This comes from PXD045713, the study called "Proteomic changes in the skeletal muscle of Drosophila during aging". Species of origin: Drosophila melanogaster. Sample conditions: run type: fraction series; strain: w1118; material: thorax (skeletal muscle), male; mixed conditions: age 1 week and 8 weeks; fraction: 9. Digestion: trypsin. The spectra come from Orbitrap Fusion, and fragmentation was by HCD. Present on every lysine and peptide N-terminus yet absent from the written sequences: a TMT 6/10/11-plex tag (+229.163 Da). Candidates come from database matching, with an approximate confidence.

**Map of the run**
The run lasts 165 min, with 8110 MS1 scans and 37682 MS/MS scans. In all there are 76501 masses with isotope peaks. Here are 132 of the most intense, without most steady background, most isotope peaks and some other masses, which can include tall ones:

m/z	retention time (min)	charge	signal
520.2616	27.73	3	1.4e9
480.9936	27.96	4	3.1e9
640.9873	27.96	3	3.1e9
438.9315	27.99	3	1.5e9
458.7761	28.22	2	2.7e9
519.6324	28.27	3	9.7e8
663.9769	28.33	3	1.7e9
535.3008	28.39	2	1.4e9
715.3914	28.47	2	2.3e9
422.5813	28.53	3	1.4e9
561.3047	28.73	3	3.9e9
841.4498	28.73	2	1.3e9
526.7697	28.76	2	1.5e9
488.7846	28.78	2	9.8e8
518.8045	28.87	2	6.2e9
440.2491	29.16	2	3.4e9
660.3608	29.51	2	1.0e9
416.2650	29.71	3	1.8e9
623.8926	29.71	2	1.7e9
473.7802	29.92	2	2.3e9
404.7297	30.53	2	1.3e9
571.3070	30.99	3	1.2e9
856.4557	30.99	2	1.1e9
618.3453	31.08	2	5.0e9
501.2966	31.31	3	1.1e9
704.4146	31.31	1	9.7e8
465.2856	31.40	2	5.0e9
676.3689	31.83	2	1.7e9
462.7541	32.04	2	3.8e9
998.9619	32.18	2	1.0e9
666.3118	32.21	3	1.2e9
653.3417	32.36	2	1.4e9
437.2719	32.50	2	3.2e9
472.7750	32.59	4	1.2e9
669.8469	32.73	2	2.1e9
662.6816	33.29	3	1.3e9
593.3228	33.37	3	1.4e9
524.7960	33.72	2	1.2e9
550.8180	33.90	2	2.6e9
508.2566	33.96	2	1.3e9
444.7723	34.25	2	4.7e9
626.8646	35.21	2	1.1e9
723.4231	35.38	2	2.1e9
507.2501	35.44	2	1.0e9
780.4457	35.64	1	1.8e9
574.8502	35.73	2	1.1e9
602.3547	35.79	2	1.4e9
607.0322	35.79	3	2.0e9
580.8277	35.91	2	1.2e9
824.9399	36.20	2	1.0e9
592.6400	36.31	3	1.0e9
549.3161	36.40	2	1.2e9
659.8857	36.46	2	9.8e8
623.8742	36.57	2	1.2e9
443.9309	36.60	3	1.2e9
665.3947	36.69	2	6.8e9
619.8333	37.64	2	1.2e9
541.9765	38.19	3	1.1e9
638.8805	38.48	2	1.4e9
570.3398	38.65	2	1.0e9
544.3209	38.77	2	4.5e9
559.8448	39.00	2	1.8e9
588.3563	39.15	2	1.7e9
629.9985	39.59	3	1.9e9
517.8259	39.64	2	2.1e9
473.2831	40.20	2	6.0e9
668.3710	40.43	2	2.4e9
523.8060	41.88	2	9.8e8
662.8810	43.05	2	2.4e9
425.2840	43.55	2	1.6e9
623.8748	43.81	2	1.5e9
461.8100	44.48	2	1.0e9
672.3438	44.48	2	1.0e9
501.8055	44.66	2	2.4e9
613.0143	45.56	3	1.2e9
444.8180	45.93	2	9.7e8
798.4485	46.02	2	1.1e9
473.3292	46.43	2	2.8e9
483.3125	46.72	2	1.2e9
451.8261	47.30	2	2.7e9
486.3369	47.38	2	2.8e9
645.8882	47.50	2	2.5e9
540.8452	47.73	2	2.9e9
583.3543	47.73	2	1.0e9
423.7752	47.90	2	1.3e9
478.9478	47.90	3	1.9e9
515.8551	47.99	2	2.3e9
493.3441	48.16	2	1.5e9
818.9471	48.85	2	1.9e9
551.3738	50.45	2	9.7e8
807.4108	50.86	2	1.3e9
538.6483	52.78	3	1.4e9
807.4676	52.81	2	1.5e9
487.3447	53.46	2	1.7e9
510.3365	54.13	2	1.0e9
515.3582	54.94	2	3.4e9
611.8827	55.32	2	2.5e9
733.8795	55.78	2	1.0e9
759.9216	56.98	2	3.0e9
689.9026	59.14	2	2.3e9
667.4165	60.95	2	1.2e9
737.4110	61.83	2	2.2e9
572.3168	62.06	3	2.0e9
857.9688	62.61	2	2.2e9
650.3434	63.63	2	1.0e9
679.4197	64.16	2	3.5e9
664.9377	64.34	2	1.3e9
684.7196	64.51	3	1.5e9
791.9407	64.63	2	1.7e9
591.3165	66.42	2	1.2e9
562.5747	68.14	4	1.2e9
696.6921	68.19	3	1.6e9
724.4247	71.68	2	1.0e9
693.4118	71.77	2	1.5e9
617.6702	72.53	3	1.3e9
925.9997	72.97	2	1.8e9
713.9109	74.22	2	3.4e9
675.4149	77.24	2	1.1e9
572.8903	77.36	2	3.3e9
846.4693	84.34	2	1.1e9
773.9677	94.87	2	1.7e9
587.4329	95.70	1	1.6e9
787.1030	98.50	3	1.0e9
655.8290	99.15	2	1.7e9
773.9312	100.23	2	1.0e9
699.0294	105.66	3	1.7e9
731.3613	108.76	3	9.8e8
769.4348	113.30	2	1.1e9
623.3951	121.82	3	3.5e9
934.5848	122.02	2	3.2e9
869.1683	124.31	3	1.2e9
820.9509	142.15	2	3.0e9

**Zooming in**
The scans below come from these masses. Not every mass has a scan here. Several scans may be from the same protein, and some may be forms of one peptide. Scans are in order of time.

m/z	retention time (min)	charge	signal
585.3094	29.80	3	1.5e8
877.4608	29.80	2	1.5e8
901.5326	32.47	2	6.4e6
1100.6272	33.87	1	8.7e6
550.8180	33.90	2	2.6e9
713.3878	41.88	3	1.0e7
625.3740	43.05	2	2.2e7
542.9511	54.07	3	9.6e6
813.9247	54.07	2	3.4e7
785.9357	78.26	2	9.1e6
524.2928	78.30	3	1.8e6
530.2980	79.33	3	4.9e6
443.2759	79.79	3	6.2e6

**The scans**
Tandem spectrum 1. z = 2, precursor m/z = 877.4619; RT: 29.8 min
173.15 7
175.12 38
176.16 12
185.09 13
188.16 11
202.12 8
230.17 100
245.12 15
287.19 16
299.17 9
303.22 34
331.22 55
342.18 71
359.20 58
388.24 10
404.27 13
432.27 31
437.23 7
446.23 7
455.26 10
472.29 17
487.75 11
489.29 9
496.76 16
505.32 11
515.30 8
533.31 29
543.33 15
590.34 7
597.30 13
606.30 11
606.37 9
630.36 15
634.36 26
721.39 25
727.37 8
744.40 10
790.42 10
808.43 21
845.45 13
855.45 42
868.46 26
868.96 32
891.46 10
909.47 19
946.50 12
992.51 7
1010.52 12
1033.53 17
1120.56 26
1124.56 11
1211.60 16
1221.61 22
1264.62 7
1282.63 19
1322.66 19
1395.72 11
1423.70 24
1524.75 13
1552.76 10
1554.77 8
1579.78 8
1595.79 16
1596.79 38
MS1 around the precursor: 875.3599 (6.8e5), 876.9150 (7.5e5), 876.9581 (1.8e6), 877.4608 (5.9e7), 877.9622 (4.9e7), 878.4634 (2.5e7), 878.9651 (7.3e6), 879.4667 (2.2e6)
Peaks accounted for:
y1+ 175.12
int. PS 185.09
whole tag 230.17
y2-NH3+ 245.12
a1+ 303.22
b1+ 331.22
y3-NH3+ 342.18
y3+ 359.20
a2+ 404.27
b2+ 432.27
y4-NH3+ 455.26
y4+ 472.29
a3+ 505.32
b3-H2O+ 515.30
b3+ 533.31
y5+ 543.33
a4+ 606.37
y6+ 630.36
b4+ 634.36
b5+ 721.39
y7-NH3+ 727.37
y7+ 744.40
b6-H2O+ 790.42
b6+ 808.43
y8+ 845.45
prec-H2O++ 868.46
prec-H2O++ isotope 868.96
b7-H2O+ 891.46
b7+ 909.47
y9+ 946.50
b8-H2O+ 992.51
b8+ 1010.52
y10+ 1033.53
y11+ 1120.56
b9+ 1124.56
b10+ 1211.60
y12+ 1221.61
b11-H2O+ 1264.62
b11+ 1282.63
y13+ 1322.66
b12+ 1395.72
y14+ 1423.70
Proposed sequence: TTTTSSTTNSALPSR
Estimated probability: 99%

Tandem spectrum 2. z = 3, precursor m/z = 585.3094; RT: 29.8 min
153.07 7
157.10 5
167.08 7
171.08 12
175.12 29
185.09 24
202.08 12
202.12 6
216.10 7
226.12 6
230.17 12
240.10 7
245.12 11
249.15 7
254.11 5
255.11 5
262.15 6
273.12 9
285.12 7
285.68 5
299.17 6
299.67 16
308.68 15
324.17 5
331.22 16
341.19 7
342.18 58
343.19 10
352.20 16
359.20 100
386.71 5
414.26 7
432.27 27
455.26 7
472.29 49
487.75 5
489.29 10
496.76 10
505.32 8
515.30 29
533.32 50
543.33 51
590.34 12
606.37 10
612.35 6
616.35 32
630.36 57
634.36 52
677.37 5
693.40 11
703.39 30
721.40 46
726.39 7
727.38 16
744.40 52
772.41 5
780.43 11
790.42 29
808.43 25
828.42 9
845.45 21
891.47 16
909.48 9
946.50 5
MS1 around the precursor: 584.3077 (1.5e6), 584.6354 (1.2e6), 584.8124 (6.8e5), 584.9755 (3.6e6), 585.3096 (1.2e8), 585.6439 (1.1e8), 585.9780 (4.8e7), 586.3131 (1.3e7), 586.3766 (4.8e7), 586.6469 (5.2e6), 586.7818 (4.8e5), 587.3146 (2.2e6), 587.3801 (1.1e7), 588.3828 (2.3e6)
Same neutral mass as scan 1, in a different charge state and at about the same time. Shared peaks include scan 1's y1+, y3+, y4+, y5+, y6+, y7+, y8+ and y9+.
Peaks accounted for:
int. PS-CO 157.10
int. PS-H2O 167.08
y1+ 175.12
int. PS 185.09
int. NS 202.08
int. TN 216.10
whole tag 230.17
y2-NH3+ 245.12
int. NSA-H2O 255.11
y2+ 262.15
int. NSA 273.12
b1+ 331.22
y3-H2O+ 341.19
y3-NH3+ 342.18
y3+ 359.20
b2-H2O+ 414.26
b2+ 432.27
y4-NH3+ 455.26
y4+ 472.29
a3+ 505.32
b3-H2O+ 515.30
b3+ 533.32
y5+ 543.33
a4+ 606.37
y6-H2O+ 612.35
b4-H2O+ 616.35
y6+ 630.36
b4+ 634.36
a5+ 693.40
b5-H2O+ 703.39
b5+ 721.40
y7-H2O+ 726.39
y7-NH3+ 727.38
y7+ 744.40
a6+ 780.43
b6-H2O+ 790.42
b6+ 808.43
y8-NH3+ 828.42
y8+ 845.45
b7-H2O+ 891.47
b7+ 909.48
y9+ 946.50
Proposed sequence: TTTTSSTTNSALPSR
Estimated probability: 99%

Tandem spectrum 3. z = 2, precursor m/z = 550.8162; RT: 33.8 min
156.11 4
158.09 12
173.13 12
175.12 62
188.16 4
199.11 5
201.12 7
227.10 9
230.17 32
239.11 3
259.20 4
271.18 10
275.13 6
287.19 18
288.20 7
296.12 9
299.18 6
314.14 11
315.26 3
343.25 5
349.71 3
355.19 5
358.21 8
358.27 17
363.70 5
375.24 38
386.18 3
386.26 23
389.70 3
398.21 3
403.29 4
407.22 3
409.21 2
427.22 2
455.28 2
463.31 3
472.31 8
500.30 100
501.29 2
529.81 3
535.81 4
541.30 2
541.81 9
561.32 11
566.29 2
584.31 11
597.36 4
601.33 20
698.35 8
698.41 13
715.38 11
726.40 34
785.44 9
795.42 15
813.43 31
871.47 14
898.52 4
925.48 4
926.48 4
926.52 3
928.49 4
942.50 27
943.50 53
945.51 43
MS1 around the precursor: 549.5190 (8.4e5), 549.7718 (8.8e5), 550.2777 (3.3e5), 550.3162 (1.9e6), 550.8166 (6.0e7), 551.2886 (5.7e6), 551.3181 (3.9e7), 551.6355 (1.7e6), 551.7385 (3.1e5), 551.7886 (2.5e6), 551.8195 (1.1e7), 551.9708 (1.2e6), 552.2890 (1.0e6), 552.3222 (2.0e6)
Peaks accounted for:
y1-NH3+ 158.09
int. SI-CO 173.13
y1+ 175.12
int. PE-CO 199.11
int. SI 201.12
int. PE 227.10
whole tag 230.17
a1+ 259.20
y2-NH3+ 271.18
b1+ 287.19
y2+ 288.20
int. PES-H2O 296.12
int. PES 314.14
y3-NH3+ 358.21
a2+ 358.27
y3+ 375.24
b2+ 386.26
int. PESI 427.22
a3+ 472.31
b3+ 500.30
prec-H2O++ 541.81
y5-NH3+ 584.31
b4+ 597.36
y5+ 601.33
y6-NH3+ 698.35
a5+ 698.41
y6+ 715.38
b5+ 726.40
a6+ 785.44
b6-H2O+ 795.42
b6+ 813.43
a7+ 898.52
b7+ 926.52
Proposed sequence: GVNPESIR
Estimated probability: 99%

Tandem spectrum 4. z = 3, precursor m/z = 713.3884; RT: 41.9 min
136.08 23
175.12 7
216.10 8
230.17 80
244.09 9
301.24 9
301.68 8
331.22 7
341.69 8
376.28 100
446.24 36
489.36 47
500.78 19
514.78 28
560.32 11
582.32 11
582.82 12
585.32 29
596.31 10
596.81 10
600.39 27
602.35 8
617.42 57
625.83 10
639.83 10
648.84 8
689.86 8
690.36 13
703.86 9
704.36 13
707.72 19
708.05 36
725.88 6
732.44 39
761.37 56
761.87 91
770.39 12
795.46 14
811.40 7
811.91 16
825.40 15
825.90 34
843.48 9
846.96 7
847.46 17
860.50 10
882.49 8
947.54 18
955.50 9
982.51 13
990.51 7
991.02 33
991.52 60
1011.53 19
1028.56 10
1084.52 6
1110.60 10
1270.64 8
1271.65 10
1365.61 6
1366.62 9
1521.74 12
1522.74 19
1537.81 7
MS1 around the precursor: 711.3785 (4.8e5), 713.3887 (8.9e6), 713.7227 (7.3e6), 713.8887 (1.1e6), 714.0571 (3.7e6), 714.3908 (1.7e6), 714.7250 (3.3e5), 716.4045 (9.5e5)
Peaks accounted for:
Y immonium 136.08
int. SQ 216.10
whole tag 230.17
int. QD 244.09
b3++ 301.68
b1+ 331.22
b4-NH3++ 341.69
y1+ 376.28
b2+ 446.24
y2+ 489.36
b7++ 514.78
b3-NH3+ 585.32
b8++ 596.31
b8++ isotope 596.81
y3-NH3+ 600.39
b3+ 602.35
y3+ 617.42
b9++ 639.83
b10++ 703.86
b10++ isotope 704.36
prec-NH3+++ 707.72
prec-NH3+++ isotope 708.05
y4+ 732.44
b11++ 761.37
b11++ isotope 761.87
b5-NH3+ 795.46
b12++ 825.40
y5-NH3+ 843.48
y12++ 846.96
y5+ 860.50
b6-NH3+ 882.49
y6+ 947.54
b7-NH3+ 1011.53
b7+ 1028.56
y7+ 1110.60
b11+ 1521.74
b11+ isotope 1522.74
Proposed sequence: TDRPLSEYSQDQIK
Estimated probability: 99%

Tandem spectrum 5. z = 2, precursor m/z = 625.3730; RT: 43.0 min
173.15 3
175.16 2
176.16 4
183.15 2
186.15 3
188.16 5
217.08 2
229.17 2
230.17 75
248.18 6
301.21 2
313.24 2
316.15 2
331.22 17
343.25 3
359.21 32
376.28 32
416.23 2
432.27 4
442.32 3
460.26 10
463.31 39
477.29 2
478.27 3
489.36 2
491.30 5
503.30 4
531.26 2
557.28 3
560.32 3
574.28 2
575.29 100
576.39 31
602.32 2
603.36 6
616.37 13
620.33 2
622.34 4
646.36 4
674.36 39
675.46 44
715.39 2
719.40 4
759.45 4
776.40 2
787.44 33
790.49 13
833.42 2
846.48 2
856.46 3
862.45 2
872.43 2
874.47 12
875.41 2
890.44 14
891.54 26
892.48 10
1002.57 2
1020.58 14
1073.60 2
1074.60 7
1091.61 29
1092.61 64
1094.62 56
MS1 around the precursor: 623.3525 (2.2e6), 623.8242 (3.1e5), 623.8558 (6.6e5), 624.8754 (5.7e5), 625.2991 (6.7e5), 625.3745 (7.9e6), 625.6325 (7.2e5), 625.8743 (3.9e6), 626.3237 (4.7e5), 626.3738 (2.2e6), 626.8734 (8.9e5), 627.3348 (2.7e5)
Peaks accounted for:
int. TD 217.08
whole tag 230.17
int. TDV 316.15
a1+ 331.22
b1+ 359.21
y1+ 376.28
a2+ 432.27
b2+ 460.26
y2+ 463.31
b3-H2O+ 557.28
b3+ 575.29
y3+ 576.39
prec-H2O++ 616.37
a4+ 646.36
b4+ 674.36
y4+ 675.46
a5+ 759.45
b5+ 787.44
y5+ 790.49
a6+ 846.48
b6-H2O+ 856.46
b6+ 874.47
y6+ 891.54
Proposed sequence: ETDVLSK
Estimated probability: 99%

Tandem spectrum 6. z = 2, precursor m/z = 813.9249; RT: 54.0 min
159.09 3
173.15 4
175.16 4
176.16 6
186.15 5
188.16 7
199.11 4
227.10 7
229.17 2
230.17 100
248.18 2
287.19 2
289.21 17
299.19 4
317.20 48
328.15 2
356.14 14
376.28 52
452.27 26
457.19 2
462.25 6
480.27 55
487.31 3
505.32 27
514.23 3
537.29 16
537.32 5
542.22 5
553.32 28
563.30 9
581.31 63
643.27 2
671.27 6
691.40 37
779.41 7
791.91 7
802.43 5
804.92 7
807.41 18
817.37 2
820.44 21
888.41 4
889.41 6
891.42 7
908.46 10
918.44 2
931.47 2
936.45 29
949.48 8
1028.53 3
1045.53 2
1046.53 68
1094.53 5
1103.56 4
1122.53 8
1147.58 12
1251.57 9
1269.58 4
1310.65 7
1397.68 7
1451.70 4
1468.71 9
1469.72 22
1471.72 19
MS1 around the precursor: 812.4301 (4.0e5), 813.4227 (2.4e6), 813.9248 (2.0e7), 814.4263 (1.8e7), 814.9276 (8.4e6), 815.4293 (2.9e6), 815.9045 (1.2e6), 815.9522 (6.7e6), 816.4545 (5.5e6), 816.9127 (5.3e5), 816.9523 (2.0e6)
Peaks accounted for:
W immonium 159.09
int. TP 199.11
int. PE 227.10
whole tag 230.17
a1+ 289.21
b1+ 317.20
int. TPE 328.15
int. PEE 356.14
y1+ 376.28
a2+ 452.27
int. TPEE 457.19
b2-H2O+ 462.25
b2+ 480.27
y2-H2O+ 487.31
y2+ 505.32
int. PEEW 542.22
a3+ 553.32
b3-H2O+ 563.30
b3+ 581.31
int. PEEWE 671.27
y3+ 691.40
a5+ 779.41
y4-H2O+ 802.43
prec-H2O++ 804.92
b5+ 807.41
y4+ 820.44
a6+ 908.46
b6-H2O+ 918.44
y5-H2O+ 931.47
b6+ 936.45
y5+ 949.48
y6-H2O+ 1028.53
y6+ 1046.53
a7+ 1094.53
b7+ 1122.53
y7+ 1147.58
b8+ 1251.57
y8+ 1310.65
Proposed sequence: SYTPEEWEK
Estimated probability: 99%

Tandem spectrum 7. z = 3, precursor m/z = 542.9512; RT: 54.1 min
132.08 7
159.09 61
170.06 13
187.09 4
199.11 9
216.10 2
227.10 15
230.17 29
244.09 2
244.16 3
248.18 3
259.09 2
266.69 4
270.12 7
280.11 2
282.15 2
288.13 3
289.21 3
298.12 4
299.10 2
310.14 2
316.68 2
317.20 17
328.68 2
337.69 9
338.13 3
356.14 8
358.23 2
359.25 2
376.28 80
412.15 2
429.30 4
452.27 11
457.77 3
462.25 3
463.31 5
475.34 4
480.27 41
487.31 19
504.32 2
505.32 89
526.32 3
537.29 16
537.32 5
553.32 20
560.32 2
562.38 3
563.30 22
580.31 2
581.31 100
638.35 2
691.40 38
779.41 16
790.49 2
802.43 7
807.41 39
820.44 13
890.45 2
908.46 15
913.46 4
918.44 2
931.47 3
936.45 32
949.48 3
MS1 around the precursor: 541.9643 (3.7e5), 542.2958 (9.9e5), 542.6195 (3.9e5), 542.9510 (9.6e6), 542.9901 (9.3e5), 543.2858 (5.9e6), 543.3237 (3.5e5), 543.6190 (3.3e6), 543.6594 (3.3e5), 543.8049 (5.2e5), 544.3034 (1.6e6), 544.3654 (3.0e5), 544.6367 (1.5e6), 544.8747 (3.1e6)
The same neutral mass as scan 6, in a different charge state and at about the same time. Recurring here: scan 6's b3+, b5+, b6+, y1+, y2+, y3+, y4+ and y5+.
Peaks accounted for:
W immonium 159.09
int. TP 199.11
int. PE 227.10
whole tag 230.17
y2-H2O++ 244.16
int. EE 259.09
a1+ 289.21
b1+ 317.20
y3-NH3++ 337.69
int. PEE-H2O 338.13
int. PEE 356.14
y1-NH3+ 359.25
y1+ 376.28
a2+ 452.27
b2-H2O+ 462.25
b2+ 480.27
y2-H2O+ 487.31
y2+ 505.32
a3+ 553.32
b3-H2O+ 563.30
b3+ 581.31
y3+ 691.40
a5+ 779.41
y4-H2O+ 802.43
b5+ 807.41
y4+ 820.44
a6+ 908.46
b6-H2O+ 918.44
y5-H2O+ 931.47
b6+ 936.45
y5+ 949.48
Proposed sequence: SYTPEEWEK
Estimated probability: 99%

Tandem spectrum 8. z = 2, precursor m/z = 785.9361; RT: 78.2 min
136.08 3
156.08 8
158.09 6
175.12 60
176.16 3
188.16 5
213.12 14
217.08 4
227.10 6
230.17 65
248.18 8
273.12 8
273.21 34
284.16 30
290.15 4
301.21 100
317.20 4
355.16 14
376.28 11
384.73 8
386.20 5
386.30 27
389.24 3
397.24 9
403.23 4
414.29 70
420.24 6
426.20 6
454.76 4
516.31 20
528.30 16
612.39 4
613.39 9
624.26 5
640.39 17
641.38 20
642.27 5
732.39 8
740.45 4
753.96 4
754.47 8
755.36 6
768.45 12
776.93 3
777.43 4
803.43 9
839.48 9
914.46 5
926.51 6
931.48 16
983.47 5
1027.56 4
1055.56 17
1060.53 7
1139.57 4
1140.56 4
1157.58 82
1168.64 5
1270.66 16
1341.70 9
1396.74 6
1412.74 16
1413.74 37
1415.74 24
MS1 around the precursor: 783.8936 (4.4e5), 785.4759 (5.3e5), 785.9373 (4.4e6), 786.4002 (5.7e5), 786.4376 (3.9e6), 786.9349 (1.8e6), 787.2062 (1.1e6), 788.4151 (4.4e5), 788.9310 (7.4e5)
Peaks accounted for:
y1-NH3+ 158.09
y1+ 175.12
int. SE 217.08
int. PE 227.10
whole tag 230.17
y2-NH3+ 273.12
a1+ 273.21
y2+ 290.15
b1+ 301.21
int. PEQ 355.16
y3-NH3+ 386.20
a2+ 386.30
y3+ 403.23
b2+ 414.29
int. PEQA 426.20
y4+ 516.31
a4+ 612.39
b4+ 640.39
int. PEQASE 642.27
y6+ 732.39
a5+ 740.45
b5+ 768.45
prec-H2O++ 776.93
prec-H2O++ isotope 777.43
y7+ 803.43
b6+ 839.48
y8-NH3+ 914.46
b7+ 926.51
y8+ 931.48
a8+ 1027.56
b8+ 1055.56
y9+ 1060.53
y10-H2O+ 1139.57
y10-NH3+ 1140.56
y10+ 1157.58
b9+ 1168.64
y11+ 1270.66
b11+ 1396.74
Proposed sequence: ALPEQASELLDR
Estimated probability: 99%

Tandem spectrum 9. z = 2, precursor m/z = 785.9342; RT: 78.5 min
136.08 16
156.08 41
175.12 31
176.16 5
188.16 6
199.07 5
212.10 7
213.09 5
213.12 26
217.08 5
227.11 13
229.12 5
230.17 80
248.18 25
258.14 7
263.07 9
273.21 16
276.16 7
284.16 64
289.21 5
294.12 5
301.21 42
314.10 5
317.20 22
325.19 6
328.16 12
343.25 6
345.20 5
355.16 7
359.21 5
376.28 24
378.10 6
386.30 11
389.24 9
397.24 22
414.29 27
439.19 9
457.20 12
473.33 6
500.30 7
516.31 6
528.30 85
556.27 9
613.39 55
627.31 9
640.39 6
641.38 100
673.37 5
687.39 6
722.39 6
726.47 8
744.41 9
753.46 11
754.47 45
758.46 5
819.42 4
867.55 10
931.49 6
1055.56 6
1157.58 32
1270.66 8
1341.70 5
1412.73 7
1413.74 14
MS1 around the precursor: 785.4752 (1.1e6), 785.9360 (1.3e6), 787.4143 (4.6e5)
Same precursor as scan 8 and at about the same time. Shared peaks include that scan's b2+, b4+, b8+, y1+, y4+, y8+, y10+ and y11+.
Peaks accounted for:
y1+ 175.12
whole tag 230.17
a1+ 273.21
b1+ 301.21
a2+ 386.30
b2+ 414.29
y4+ 516.31
b4+ 640.39
y8+ 931.49
b8+ 1055.56
y10+ 1157.58
y11+ 1270.66
Proposed sequence: ALPEQASELLDR
Estimated probability: 90%

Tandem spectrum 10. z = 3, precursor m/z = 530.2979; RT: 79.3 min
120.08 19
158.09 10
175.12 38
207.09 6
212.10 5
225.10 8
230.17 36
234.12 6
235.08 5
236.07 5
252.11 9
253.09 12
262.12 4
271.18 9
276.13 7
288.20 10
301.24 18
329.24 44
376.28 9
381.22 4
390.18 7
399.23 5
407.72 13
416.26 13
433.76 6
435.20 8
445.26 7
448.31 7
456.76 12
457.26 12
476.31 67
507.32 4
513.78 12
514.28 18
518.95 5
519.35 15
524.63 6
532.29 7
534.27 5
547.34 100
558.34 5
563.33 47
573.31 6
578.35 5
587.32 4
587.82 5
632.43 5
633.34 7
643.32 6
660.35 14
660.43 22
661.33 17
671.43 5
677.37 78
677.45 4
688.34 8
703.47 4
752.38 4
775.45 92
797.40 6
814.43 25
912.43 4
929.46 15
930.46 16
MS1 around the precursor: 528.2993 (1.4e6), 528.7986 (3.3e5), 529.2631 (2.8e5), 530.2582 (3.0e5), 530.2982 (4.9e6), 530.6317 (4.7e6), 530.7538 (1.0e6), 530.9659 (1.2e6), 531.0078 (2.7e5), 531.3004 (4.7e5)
Peaks accounted for:
F immonium 120.08
y1-NH3+ 158.09
y1+ 175.12
int. DH-CO 225.10
whole tag 230.17
int. NF-CO 234.12
int. HN 252.11
int. DH 253.09
int. NF 262.12
y2-NH3+ 271.18
int. FQ 276.13
y2+ 288.20
a1+ 301.24
b1+ 329.24
int. NFQ 390.18
y3-NH3+ 399.23
y6++ 407.72
y3+ 416.26
a2+ 448.31
b6++ 456.76
b6++ isotope 457.26
b2+ 476.31
b7++ 513.78
a3+ 519.35
b3+ 547.34
y4+ 563.33
b8++ 587.32
b8++ isotope 587.82
a4+ 632.43
y5-NH3+ 660.35
b4+ 660.43
y5+ 677.37
b5+ 775.45
y6-NH3+ 797.40
y6+ 814.43
y7-NH3+ 912.43
y7+ 929.46
y7+ isotope 930.46
Proposed sequence: VFAIDHNFQLR
Estimated probability: 99%

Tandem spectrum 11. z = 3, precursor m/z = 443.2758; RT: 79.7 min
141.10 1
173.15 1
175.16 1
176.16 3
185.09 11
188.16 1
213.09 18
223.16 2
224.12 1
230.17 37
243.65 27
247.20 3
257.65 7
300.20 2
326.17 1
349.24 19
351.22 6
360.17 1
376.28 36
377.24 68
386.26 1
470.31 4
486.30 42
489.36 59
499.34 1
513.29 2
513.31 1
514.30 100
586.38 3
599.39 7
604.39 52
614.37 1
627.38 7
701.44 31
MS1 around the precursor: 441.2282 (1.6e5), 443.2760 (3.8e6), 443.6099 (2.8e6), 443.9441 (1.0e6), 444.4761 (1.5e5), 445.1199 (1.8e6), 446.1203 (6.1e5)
Peaks accounted for:
int. PD-CO 185.09
int. PD 213.09
whole tag 230.17
b2++ 257.65
int. IPD 326.17
a1+ 349.24
y4++ 351.22
y1+ 376.28
b1+ 377.24
a2+ 486.30
y2+ 489.36
b2+ 514.30
y3-H2O+ 586.38
a3+ 599.39
y3+ 604.39
b3+ 627.38
y4+ 701.44
Proposed sequence: FHIPDLK
Estimated probability: 99%

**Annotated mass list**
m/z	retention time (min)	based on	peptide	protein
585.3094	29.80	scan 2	TTTTSSTTNSALPSR	HspB8
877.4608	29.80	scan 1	TTTTSSTTNSALPSR	HspB8
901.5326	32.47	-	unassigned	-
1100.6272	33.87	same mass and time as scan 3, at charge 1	GVNPESIR	HspB8
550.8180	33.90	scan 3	GVNPESIR	HspB8
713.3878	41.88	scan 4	TDRPLSEYSQDQIK	Ocrl
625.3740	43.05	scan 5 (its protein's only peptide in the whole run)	ETDVLSK	Fkbp59 (rests on one peptide)
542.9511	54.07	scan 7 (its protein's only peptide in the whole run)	SYTPEEWEK	GEO02273p1 (A1Z933) (rests on one peptide)
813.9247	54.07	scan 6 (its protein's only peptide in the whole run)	SYTPEEWEK	GEO02273p1 (A1Z933) (rests on one peptide)
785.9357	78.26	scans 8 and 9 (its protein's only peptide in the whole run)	ALPEQASELLDR	PRAS40 (rests on one peptide)
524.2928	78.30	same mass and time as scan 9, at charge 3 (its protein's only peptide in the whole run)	ALPEQASELLDR	PRAS40 (rests on one peptide)
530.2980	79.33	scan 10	VFAIDHNFQLR	Ocrl
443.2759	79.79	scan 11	FHIPDLK	Vha44

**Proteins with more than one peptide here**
- Scans 1, 2 and 3: 2 peptides of RE23625p (HspB8, Q8IQW5). These scans cover residues 65-79 and 155-162 of its 192 residues.
- Scans 4 and 10: 2 peptides of EG:86E4.5 protein (Ocrl, O46094). These scans cover residues 87-97 and 636-649 of its 850 residues.